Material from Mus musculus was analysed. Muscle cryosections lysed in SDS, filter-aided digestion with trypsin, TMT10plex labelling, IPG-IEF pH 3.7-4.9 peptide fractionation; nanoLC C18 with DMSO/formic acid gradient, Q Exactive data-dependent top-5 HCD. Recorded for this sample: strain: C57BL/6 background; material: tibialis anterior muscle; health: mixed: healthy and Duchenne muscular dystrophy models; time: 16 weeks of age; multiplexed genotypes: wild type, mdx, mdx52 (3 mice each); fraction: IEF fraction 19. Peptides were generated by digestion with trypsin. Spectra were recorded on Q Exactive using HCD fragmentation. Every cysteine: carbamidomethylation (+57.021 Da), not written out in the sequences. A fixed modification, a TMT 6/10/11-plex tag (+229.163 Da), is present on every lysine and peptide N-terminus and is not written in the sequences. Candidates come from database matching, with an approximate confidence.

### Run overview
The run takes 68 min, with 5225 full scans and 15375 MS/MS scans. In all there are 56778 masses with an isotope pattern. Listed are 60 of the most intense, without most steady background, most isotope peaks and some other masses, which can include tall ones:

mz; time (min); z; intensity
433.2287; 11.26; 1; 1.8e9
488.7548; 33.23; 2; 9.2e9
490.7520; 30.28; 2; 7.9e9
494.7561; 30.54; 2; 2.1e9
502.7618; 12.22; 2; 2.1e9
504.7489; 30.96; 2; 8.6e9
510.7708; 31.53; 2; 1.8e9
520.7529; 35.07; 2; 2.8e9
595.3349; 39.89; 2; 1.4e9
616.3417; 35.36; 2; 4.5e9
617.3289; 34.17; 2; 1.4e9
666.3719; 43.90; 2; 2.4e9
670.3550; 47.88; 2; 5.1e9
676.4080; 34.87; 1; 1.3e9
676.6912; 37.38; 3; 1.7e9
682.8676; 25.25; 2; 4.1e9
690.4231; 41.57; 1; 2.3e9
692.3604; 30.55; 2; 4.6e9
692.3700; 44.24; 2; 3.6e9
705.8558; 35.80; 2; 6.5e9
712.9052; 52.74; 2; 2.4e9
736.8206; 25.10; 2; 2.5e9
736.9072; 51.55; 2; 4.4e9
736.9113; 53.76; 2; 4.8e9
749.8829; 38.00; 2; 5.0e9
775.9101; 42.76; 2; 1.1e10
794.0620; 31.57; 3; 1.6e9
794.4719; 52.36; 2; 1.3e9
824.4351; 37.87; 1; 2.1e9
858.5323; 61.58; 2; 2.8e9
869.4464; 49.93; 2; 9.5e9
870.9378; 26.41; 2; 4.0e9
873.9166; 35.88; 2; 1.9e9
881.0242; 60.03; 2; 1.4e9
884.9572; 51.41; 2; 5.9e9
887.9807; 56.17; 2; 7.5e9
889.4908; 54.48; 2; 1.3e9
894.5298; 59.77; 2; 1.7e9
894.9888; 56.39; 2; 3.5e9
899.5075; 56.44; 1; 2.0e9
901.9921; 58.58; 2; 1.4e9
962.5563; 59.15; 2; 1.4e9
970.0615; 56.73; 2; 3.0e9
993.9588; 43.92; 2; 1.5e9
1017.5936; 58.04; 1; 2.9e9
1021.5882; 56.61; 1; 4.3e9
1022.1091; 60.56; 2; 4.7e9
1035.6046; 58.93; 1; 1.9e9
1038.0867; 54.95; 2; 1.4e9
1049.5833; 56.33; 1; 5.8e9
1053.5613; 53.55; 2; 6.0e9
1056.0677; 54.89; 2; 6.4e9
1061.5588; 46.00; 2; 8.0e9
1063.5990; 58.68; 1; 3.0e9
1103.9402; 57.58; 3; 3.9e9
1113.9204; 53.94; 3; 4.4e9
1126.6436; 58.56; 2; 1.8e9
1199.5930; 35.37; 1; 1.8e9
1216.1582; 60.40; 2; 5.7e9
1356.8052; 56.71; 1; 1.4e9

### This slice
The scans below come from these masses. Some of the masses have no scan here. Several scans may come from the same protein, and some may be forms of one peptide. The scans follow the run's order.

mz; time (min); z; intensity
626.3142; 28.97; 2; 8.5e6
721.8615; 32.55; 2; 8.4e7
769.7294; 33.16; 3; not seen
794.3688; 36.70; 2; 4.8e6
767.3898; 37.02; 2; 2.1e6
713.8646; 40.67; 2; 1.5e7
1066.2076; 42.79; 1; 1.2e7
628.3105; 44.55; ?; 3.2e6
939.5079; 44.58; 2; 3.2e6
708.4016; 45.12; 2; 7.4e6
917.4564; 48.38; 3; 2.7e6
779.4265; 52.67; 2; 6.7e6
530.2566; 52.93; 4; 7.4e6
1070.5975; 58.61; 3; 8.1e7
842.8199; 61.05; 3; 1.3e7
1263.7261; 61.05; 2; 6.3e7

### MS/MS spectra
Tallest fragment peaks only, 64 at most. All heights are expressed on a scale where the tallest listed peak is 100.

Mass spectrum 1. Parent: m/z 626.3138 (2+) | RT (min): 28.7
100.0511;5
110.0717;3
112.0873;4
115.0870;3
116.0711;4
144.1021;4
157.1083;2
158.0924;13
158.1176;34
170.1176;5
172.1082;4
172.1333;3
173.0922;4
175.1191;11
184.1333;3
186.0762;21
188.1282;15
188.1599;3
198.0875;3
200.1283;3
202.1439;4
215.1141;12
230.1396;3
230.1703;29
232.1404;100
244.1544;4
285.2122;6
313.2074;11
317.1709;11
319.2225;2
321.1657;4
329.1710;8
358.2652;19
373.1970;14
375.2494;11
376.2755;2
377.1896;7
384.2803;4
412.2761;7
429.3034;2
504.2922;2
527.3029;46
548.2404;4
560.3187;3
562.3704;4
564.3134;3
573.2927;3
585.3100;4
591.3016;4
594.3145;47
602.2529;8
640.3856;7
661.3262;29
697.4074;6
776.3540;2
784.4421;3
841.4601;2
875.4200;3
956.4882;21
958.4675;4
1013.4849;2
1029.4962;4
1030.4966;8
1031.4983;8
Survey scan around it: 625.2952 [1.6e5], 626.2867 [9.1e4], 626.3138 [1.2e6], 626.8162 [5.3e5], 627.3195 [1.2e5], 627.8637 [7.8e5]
Likeliest peptide: M[Oxidation]VDLGSGDGR 0.99
Protein: Adenine nucleotide translocase lysine N-methyltransferase (Antkmt, Q501J2)
Assignments: imm(R-NH3) = 112.0873, y_1-H2O = 157.1083, y_1-NH3 = 158.0924, y_1 = 175.1191, y_2-NH3 = 215.1141, whole tag = 230.1703, y_2 = 232.1404, b_2-CH4SO = 412.2761, b_3-CH4SO = 527.3029, y_6 = 548.2404, b_3-H2O = 573.2927, b_3 = 591.3016, precursor-CH4SO 2+ = 594.3145, b_4-CH4SO = 640.3856, y_7 = 661.3262, b_5-CH4SO = 697.4074, y_8 = 776.3540, b_6-CH4SO = 784.4421, b_7-CH4SO = 841.4601, y_9 = 875.4200, b_8-CH4SO = 956.4882

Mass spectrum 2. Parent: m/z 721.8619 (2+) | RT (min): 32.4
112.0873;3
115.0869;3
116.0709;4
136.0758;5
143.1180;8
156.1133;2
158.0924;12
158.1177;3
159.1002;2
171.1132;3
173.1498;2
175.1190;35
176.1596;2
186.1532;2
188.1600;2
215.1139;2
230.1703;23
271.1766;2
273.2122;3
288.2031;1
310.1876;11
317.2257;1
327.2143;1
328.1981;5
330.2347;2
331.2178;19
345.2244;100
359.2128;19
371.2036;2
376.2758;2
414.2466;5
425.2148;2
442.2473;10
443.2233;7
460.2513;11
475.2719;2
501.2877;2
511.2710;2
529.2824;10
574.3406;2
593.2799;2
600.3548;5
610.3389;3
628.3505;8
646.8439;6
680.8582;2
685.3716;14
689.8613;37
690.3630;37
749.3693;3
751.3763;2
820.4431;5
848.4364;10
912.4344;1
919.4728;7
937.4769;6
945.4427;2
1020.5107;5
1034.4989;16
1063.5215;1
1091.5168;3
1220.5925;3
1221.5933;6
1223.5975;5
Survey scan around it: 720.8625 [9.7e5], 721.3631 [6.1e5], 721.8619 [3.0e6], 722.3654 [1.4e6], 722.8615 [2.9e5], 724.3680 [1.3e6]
Likeliest peptide: EM[Oxidation]SVGYAN[Deamidated]GIR 0.99
Protein: Pyruvate dehydrogenase phosphatase regulatory subunit, mitochondrial (Pdpr, Q7TSQ8)
Assignments: imm(R-NH3) = 112.0873, imm(Y) = 136.0758, int GI-CO = 143.1180, y_1-NH3 = 158.0924, int GI = 171.1132, y_1 = 175.1190, whole tag = 230.1703, y_2-NH3 = 271.1766, y_2 = 288.2031, y_3-H2O = 327.2143, y_3-NH3 = 328.1981, a_1 = 331.2178, y_3 = 345.2244, b_1 = 359.2128, b_2-CH4SO = 442.2473, y_4-NH3 = 443.2233, y_4 = 460.2513, b_3-CH4SO = 529.2824, b_3 = 593.2799, b_4-CH4SO = 628.3505, b_5-CH4SO = 685.3716, precursor-CH4SO 2+ = 689.8613, precursor-CH4SO 2+ isotope = 690.3630, b_5 = 749.3693, y_7 = 751.3763, b_6-CH4SO = 848.4364, b_6 = 912.4344, b_7-CH4SO = 919.4728, y_9 = 937.4769, y_10-CH4SO = 1020.5107, b_8-CH4SO = 1034.4989, b_9-CH4SO = 1091.5168

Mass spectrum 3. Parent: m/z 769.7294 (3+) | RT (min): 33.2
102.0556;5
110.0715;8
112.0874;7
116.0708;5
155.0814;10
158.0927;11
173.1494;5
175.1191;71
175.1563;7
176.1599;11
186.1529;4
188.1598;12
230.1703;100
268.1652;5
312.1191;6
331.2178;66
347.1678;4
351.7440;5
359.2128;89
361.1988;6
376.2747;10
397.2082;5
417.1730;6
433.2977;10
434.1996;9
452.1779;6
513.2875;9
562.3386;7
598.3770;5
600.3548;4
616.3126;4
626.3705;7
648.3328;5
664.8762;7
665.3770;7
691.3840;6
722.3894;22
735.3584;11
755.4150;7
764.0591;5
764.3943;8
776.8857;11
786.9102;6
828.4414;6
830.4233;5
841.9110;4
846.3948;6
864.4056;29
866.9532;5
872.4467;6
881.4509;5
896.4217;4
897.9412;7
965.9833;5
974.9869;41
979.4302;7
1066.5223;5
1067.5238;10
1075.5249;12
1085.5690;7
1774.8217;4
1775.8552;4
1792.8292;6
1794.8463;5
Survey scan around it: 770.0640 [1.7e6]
Likeliest peptide: EPGLESKEDESTISGDR 0.99
Protein: Myosin phosphatase Rho-interacting protein (Mprip, P97434)
Assignments: imm(E) = 102.0556, imm(R-NH3) = 112.0874, int PG = 155.0814, y_1-NH3 = 158.0927, y_1 = 175.1191, whole tag = 230.1703, int PGL = 268.1652, a_1 = 331.2178, y_3 = 347.1678, b_1 = 359.2128, int PGLE = 397.2082, y_4-NH3 = 417.1730, y_4 = 434.1996, b_3 = 513.2875, a_4 = 598.3770, b_7 2+ = 600.3548, b_4 = 626.3705, y_6 = 648.3328, b_8 2+ = 664.8762, b_8 2+ isotope = 665.3770, b_9 2+ = 722.3894, y_7 = 735.3584, b_5 = 755.4150, precursor-NH3 3+ = 764.0591, precursor-NH3 3+ isotope = 764.3943, y_12 2+ = 776.8857, b_10 2+ = 786.9102, b_11 2+ = 830.4233, y_8-H2O = 846.3948, y_8 = 864.4056, y_14 2+ = 897.9412, y_16-H2O 2+ = 965.9833, y_16 2+ = 974.9869, y_9 = 979.4302

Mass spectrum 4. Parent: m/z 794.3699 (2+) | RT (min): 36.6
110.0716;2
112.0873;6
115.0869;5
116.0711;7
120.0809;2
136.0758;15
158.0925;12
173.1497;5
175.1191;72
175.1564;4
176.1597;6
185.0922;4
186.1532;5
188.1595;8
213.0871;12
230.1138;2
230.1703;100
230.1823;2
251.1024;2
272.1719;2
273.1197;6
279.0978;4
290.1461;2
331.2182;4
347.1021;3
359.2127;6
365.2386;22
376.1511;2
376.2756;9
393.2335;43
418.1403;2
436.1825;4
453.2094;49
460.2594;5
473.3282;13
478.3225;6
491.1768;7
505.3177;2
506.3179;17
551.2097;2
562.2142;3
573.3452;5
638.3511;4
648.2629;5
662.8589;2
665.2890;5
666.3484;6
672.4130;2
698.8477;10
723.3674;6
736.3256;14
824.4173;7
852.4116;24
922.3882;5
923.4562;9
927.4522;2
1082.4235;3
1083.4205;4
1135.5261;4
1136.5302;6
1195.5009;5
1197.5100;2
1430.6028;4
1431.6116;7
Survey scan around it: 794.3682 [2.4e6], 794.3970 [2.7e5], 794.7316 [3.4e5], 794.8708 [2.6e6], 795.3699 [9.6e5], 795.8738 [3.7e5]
Likeliest peptide: YICGEAPDYDR 0.99
Protein: Glutathione S-transferase Mu 5 (Gstm5, P48774)
Assignments: imm(R-NH3) = 112.0873, imm(Y) = 136.0758, y_1-NH3 = 158.0925, y_1 = 175.1191, int PD-CO = 185.0922, int PD = 213.0871, whole tag = 230.1703, int DY-CO = 251.1024, y_2-NH3 = 273.1197, int DY = 279.0978, y_2 = 290.1461, int CGE = 347.1021, a_1 = 365.2386, int PDY = 376.1511, b_1 = 393.2335, int CGEA = 418.1403, y_3-NH3 = 436.1825, y_3 = 453.2094, a_2 = 478.3225, int PDYD = 491.1768, b_2 = 506.3179, y_4-NH3 = 551.2097, a_3 = 638.3511, y_5-NH3 = 648.2629, y_5 = 665.2890, b_3 = 666.3484, b_4 = 723.3674, y_6 = 736.3256, a_5 = 824.4173, b_5 = 852.4116, y_8 = 922.3882, b_6 = 923.4562, y_9 = 1082.4235, y_9 isotope = 1083.4205, b_8 = 1135.5261, b_8 isotope = 1136.5302, y_10 = 1195.5009

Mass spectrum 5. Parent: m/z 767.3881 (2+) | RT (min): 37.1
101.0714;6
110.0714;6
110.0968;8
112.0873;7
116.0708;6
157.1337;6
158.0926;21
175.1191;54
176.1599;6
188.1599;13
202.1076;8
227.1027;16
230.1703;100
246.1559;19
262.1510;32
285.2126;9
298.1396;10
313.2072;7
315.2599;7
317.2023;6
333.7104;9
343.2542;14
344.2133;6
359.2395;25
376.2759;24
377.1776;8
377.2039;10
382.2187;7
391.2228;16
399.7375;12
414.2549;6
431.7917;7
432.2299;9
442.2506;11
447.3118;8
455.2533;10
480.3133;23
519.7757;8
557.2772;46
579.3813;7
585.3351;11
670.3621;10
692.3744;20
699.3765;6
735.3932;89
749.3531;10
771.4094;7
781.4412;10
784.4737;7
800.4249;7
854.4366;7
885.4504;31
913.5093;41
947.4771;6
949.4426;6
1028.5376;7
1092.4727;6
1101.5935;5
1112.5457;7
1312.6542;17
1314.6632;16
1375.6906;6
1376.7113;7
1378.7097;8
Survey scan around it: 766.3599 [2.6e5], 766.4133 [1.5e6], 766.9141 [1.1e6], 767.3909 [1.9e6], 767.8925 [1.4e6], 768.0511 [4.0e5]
Likeliest peptide: M[Oxidation]EDLTNPEAIR 0.90
Protein: MKIAA0187 protein (Bms1, Q6ZQH0)
Assignments: imm(R-NH3) = 112.0873, y_1-NH3 = 158.0926, y_1 = 175.1191, whole tag = 230.1703, y_3 = 359.2395, b_1 = 377.2039, b_2-CH4SO = 442.2506, b_3-CH4SO = 557.2772, y_5 = 585.3351, b_4-CH4SO = 670.3621, y_6 = 699.3765, precursor-CH4SO 2+ = 735.3932, b_5-CH4SO = 771.4094, y_7 = 800.4249, b_6-CH4SO = 885.4504, y_8 = 913.5093, b_6 = 949.4426, y_9 = 1028.5376

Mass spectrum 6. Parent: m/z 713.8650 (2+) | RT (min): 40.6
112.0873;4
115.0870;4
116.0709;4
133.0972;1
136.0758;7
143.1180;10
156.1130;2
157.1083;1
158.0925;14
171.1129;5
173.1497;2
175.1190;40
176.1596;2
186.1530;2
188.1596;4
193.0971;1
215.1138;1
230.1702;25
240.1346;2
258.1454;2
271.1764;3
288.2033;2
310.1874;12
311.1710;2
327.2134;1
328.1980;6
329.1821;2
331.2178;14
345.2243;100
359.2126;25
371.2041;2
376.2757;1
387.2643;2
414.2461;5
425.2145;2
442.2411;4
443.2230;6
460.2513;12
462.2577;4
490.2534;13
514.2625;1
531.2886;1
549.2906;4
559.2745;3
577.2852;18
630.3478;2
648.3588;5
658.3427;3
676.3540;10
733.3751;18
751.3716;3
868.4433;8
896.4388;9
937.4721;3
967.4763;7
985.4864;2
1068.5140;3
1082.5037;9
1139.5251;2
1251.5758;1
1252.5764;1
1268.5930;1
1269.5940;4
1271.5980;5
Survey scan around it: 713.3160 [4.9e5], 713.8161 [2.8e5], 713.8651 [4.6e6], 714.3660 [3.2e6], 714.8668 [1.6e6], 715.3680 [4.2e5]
Against scan 2, this peptide measures about 15.99 Da lighter. Recurring here: that scan's b_1, y_1, y_2, y_3, y_4, y_7 and y_9. Shifted by that mass: that scan's b_3 to 577.2852, b_5 to 733.3751, b_6 to 896.4388.
Likeliest peptide: EMSVGYAN[Deamidated]GIR 0.99
Protein: Pyruvate dehydrogenase phosphatase regulatory subunit, mitochondrial (Pdpr, Q7TSQ8)
Assignments: imm(R-NH3) = 112.0873, imm(Y) = 136.0758, int GI-CO = 143.1180, y_1-H2O = 157.1083, y_1-NH3 = 158.0925, int GI = 171.1129, y_1 = 175.1190, whole tag = 230.1702, y_2-NH3 = 271.1764, y_2 = 288.2033, y_3-H2O = 327.2134, y_3-NH3 = 328.1980, a_1 = 331.2178, y_3 = 345.2243, b_1 = 359.2126, y_4-H2O = 442.2411, y_4-NH3 = 443.2230, y_4 = 460.2513, a_2 = 462.2577, b_2 = 490.2534, y_5-NH3 = 514.2625, y_5 = 531.2886, a_3 = 549.2906, b_3-H2O = 559.2745, b_3 = 577.2852, a_4 = 648.3588, b_4-H2O = 658.3427, b_4 = 676.3540, b_5 = 733.3751, y_7 = 751.3716, a_6 = 868.4433, b_6 = 896.4388, y_9 = 937.4721, b_7 = 967.4763, y_10 = 1068.5140, b_8 = 1082.5037, b_9 = 1139.5251

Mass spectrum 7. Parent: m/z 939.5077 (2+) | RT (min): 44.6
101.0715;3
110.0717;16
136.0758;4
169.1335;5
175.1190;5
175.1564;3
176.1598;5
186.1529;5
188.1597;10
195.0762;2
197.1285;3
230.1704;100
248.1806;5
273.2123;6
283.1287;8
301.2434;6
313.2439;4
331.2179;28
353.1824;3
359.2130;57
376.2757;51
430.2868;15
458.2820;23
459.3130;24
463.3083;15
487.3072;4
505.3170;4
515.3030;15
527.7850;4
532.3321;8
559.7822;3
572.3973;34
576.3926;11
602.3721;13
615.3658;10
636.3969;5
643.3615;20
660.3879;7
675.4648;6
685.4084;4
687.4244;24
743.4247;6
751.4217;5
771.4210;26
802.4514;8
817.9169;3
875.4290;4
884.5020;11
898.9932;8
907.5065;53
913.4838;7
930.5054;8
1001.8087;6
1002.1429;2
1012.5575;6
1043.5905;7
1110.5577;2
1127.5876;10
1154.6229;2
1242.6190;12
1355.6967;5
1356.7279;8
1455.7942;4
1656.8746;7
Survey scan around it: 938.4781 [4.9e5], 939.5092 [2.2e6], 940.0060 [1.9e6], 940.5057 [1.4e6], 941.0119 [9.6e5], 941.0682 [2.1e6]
Likeliest peptide: EVGQQLQDDLM[Oxidation]K 0.99
Protein: SLIT-ROBO Rho GTPase-activating protein 2 (Srgap2, Q91Z67)
Assignments: imm(Q) = 101.0715, whole tag = 230.1704, a_1 = 331.2179, b_1 = 359.2130, y_1 = 376.2757, a_2 = 430.2868, b_2 = 458.2820, y_2-CH4SO = 459.3130, a_3 = 487.3072, b_3 = 515.3030, y_3-CH4SO = 572.3973, a_4 = 615.3658, y_3 = 636.3969, b_4 = 643.3615, y_4-CH4SO = 687.4244, a_5 = 743.4247, y_4 = 751.4217, b_5 = 771.4210, y_5-CH4SO = 802.4514, b_6 = 884.5020, precursor-CH4SO 2+ = 907.5065, precursor-H2O 2+ = 930.5054, b_7 = 1012.5575, y_7-CH4SO = 1043.5905, b_8-NH3 = 1110.5577, b_8 = 1127.5876, b_9 = 1242.6190, b_10 = 1355.6967, y_10-CH4SO = 1356.7279, y_11-CH4SO = 1455.7942

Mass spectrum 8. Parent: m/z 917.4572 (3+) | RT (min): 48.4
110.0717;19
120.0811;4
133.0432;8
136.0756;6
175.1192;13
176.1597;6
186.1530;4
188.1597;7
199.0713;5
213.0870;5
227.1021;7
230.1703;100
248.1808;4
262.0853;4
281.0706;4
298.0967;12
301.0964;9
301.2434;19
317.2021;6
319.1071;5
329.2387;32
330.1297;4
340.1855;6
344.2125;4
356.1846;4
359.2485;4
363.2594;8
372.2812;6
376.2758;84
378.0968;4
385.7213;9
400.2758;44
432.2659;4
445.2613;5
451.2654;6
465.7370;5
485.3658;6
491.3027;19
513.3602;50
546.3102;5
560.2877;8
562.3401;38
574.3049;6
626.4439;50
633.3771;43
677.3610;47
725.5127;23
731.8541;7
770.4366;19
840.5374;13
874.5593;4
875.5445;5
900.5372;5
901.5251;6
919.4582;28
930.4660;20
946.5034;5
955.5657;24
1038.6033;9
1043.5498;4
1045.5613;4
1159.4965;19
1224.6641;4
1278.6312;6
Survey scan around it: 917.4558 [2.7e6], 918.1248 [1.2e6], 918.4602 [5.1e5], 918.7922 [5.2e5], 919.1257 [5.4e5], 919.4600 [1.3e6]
Likeliest peptide: VAILVDDM[Oxidation]ADTCGTICHAADK 0.99
Protein: Ribose-phosphate pyrophosphokinase 1 (Prps1, Q9D7G0) (or a close relative)
Assignments: imm(H) = 110.0717, imm(C(cam)) = 133.0432, whole tag = 230.1703, int TC = 262.0853, int CH = 298.0967, int TCG-H2O = 301.0964, a_1 = 301.2434, int TCG = 319.1071, b_1 = 329.2387, int VDD = 330.1297, y_1-NH3 = 359.2485, a_2 = 372.2812, y_1 = 376.2758, int DDM[Oxidation] = 378.0968, y_5 2+ = 385.7213, b_2 = 400.2758, y_6 2+ = 465.7370, a_3 = 485.3658, y_2 = 491.3027, b_3 = 513.3602, y_3 = 562.3401, b_4 = 626.4439, y_4 = 633.3771, b_5 = 725.5127, y_11 2+ = 731.8541, y_5 = 770.4366, b_6 = 840.5374, y_6 = 930.4660, b_7 = 955.5657, b_8-CH4SO = 1038.6033, y_7 = 1043.5498, b_10-CH4SO = 1224.6641

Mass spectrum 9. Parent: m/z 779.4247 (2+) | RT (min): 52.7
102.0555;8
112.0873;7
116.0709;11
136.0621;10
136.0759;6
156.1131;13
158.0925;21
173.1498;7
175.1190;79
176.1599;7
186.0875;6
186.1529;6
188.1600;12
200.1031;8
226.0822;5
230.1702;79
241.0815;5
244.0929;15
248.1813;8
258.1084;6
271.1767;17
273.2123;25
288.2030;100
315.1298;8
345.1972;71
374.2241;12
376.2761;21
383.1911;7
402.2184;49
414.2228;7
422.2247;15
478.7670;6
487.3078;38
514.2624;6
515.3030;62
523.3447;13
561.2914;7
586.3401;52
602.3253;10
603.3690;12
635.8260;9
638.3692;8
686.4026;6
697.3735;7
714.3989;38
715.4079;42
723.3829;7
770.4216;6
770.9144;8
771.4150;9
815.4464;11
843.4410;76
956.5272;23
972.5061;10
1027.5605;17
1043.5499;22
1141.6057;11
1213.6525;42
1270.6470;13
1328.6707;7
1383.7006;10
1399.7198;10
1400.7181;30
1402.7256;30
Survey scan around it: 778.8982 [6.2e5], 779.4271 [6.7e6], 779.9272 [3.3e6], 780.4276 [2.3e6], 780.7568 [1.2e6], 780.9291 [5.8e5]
Likeliest peptide: DGLAQELANEIR 0.99
Protein: Rho GTPase-activating protein 5 (Arhgap5, P97393)
Assignments: imm(E) = 102.0555, imm(R-NH3) = 112.0873, y_1-NH3 = 158.0925, y_1 = 175.1190, int AN = 186.0875, int AQ = 200.1031, int NE-H2O = 226.0822, whole tag = 230.1702, int NE = 244.0929, int QE = 258.1084, y_2-NH3 = 271.1767, y_2 = 288.2030, int ANE = 315.1298, b_1 = 345.1972, a_2 = 374.2241, b_2 = 402.2184, a_3 = 487.3078, y_4-NH3 = 514.2624, b_3 = 515.3030, b_4 = 586.3401, y_5 = 602.3253, a_5 = 686.4026, b_5-NH3 = 697.3735, b_5 = 714.3989, y_6 = 715.4079, precursor-H2O 2+ = 770.4216, precursor-NH3 2+ = 770.9144, precursor-NH3 2+ isotope = 771.4150, a_6 = 815.4464, b_6 = 843.4410, b_7 = 956.5272, y_8 = 972.5061, b_8 = 1027.5605, y_9 = 1043.5499, b_9 = 1141.6057, y_11 = 1213.6525, b_10 = 1270.6470

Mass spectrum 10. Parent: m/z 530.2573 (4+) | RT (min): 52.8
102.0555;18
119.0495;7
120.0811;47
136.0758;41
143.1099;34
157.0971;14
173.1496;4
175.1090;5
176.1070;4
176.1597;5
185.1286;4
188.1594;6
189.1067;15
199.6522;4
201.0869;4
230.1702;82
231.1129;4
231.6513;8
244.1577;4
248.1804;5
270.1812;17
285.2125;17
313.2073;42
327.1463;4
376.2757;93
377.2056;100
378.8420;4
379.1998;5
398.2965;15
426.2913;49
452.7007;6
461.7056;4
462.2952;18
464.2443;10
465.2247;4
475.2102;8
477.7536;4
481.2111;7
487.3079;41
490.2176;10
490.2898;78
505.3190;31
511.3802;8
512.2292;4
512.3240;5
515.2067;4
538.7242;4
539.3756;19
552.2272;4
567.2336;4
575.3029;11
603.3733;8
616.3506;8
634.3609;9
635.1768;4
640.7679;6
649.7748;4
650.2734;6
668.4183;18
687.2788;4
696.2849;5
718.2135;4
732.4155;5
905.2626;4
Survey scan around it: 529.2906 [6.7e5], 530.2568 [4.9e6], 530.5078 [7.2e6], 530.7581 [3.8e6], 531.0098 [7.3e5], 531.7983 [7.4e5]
Likeliest peptide: M[Oxidation]LLEFTDTSYEEK and a calcium ion in place of two protons (+37.947 Da), position not fixed by the fragments 0.90
Protein: Glutathione S-transferase Mu 5 (Gstm5, P48774)
Assignments: imm(E) = 102.0555, imm(F) = 120.0811, imm(Y) = 136.0758, whole tag = 230.1702, y_2-H2O 2+ = 244.1577, y_1 = 376.2757, b_1 = 377.2056, b_2-CH4SO = 426.2913, y_5-H2O 2+ = 452.7007, y_5 2+ = 461.7056, a_2 = 462.2952, y_2-H2O = 487.3079, b_2 = 490.2898, y_2 = 505.3190, y_6 2+ = 512.2292, b_3-CH4SO = 539.3756, b_3 = 603.3733, b_4-CH4SO = 668.4183, b_4 = 732.4155

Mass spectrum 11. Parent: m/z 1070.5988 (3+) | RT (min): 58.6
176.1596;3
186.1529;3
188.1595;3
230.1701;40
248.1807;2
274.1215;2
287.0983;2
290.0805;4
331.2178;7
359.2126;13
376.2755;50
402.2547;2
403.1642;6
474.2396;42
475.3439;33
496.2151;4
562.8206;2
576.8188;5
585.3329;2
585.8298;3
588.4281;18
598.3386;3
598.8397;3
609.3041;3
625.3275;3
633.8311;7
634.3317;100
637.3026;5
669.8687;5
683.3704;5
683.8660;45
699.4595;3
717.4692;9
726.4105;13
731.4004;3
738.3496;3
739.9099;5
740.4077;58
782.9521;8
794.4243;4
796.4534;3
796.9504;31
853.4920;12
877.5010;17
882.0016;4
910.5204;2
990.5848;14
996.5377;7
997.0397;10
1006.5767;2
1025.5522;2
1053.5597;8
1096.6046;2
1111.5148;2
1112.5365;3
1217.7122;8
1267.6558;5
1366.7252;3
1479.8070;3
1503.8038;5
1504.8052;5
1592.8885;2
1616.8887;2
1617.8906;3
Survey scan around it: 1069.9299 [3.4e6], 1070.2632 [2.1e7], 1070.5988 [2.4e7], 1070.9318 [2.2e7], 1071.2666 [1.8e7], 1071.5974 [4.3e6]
Likeliest peptide: EDYTGKDVLILGGGDGGILCEIVK selected as M+1 0.99
Protein: Spermine synthase (Sms, P97355)
Assignments: whole tag = 230.1701, int LC = 274.1215, int GGGD = 287.0983, int CE = 290.0805, a_1 = 331.2178, b_1 = 359.2126, y_1 = 376.2755, int LCE = 403.1642, b_2 = 474.2396, y_2 = 475.3439, b_6 2+ = 576.8188, y_3 = 588.4281, a_3 = 609.3041, b_7-H2O 2+ = 625.3275, b_7 2+ = 634.3317, b_3 = 637.3026, b_8 2+ = 683.8660, y_4-H2O = 699.4595, y_4 = 717.4692, b_9-H2O 2+ = 731.4004, b_4 = 738.3496, b_9 2+ = 740.4077, b_10 2+ = 796.9504, b_11 2+ = 853.4920, y_5 = 877.5010, b_12 2+ = 882.0016, b_13 2+ = 910.5204, y_6 = 990.5848, b_15 2+ = 996.5377, b_15 2+ isotope = 997.0397, b_17 2+ = 1053.5597, y_9 = 1217.7122, b_7 = 1267.6558, b_8 = 1366.7252, b_9 = 1479.8070, y_13 = 1503.8038, y_13 isotope = 1504.8052, b_10 = 1592.8885, y_14 = 1616.8887, y_14 isotope = 1617.8906

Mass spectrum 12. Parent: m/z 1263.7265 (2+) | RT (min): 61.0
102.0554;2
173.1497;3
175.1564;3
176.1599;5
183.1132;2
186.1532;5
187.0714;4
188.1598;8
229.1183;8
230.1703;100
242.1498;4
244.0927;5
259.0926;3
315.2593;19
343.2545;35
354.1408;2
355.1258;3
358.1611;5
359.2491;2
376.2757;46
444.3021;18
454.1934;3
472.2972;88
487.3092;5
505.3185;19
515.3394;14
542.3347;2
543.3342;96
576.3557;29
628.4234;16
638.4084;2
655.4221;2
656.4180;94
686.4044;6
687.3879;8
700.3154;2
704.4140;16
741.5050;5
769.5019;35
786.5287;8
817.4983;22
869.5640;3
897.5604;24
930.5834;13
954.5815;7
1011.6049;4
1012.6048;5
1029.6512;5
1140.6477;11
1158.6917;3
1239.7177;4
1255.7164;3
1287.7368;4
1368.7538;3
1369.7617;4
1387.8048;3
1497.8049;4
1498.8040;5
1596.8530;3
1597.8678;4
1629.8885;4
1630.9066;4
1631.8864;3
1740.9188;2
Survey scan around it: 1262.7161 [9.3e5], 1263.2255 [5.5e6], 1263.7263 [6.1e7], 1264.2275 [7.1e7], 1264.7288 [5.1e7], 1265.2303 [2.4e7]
Likeliest peptide: LEALLQGGEVEEVILQAEK 0.99
Protein: NADH dehydrogenase [ubiquinone] 1 alpha subcomplex subunit 5 (Ndufa5, Q9CPP6)
Assignments: imm(E) = 102.0554, int GE = 187.0714, int EV = 229.1183, whole tag = 230.1703, int LQ = 242.1498, int GGE = 244.0927, int EE = 259.0926, a_1 = 315.2593, b_1 = 343.2545, int EVE = 358.1611, y_1-NH3 = 359.2491, y_1 = 376.2757, a_2 = 444.3021, b_2 = 472.2972, y_2-H2O = 487.3092, y_2 = 505.3185, a_3 = 515.3394, b_3 = 543.3342, y_3 = 576.3557, a_4 = 628.4234, b_4-H2O = 638.4084, b_4 = 656.4180, y_4-H2O = 686.4044, y_4-NH3 = 687.3879, y_4 = 704.4140, a_5 = 741.5050, b_5 = 769.5019, y_5 = 817.4983, a_6 = 869.5640, b_6 = 897.5604, y_6 = 930.5834, b_7 = 954.5815, b_8 = 1011.6049, b_8 isotope = 1012.6048, y_7 = 1029.6512, b_9 = 1140.6477, y_8 = 1158.6917, b_10 = 1239.7177, y_9 = 1287.7368, b_11 = 1368.7538, b_11 isotope = 1369.7617, b_12 = 1497.8049, b_12 isotope = 1498.8040, y_13 = 1629.8885, y_14-NH3 = 1740.9188

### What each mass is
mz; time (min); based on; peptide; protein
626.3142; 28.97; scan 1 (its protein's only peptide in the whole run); M[Oxidation]VDLGSGDGR; Antkmt (rests on one peptide)
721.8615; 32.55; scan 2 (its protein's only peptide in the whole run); EM[Oxidation]SVGYAN[Deamidated]GIR; Pdpr (rests on one peptide)
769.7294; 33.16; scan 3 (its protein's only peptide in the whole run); EPGLESKEDESTISGDR; Mprip (rests on one peptide)
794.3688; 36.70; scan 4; YICGEAPDYDR; Gstm5
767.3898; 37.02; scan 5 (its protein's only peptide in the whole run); M[Oxidation]EDLTNPEAIR; Bms1 (rests on one peptide)
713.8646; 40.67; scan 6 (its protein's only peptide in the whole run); EMSVGYAN[Deamidated]GIR; Pdpr (rests on one peptide)
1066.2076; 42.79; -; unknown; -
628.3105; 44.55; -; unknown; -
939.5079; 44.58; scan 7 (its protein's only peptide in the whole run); EVGQQLQDDLM[Oxidation]K; Srgap2 (rests on one peptide)
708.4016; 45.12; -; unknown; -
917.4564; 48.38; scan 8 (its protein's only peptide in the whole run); VAILVDDM[Oxidation]ADTCGTICHAADK; Prps1 (or a close relative) (rests on one peptide)
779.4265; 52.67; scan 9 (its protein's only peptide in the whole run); DGLAQELANEIR; Arhgap5 (rests on one peptide)
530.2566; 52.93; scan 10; M[Oxidation]LLEFTDTSYEEK with a calcium ion in place of two protons (+37.947 Da) (unlocalised); Gstm5
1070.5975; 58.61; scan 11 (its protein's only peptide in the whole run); EDYTGKDVLILGGGDGGILCEIVK selected as M+1; Sms (rests on one peptide)
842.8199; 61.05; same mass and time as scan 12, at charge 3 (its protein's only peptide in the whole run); LEALLQGGEVEEVILQAEK; Ndufa5 (rests on one peptide)
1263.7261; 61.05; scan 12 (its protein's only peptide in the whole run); LEALLQGGEVEEVILQAEK; Ndufa5 (rests on one peptide)

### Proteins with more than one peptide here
- Scans 4 and 10: 2 peptides of Glutathione S-transferase Mu 5 (Gstm5, P48774). These scans cover residues 22-34 and 36-46 of its 224 residues.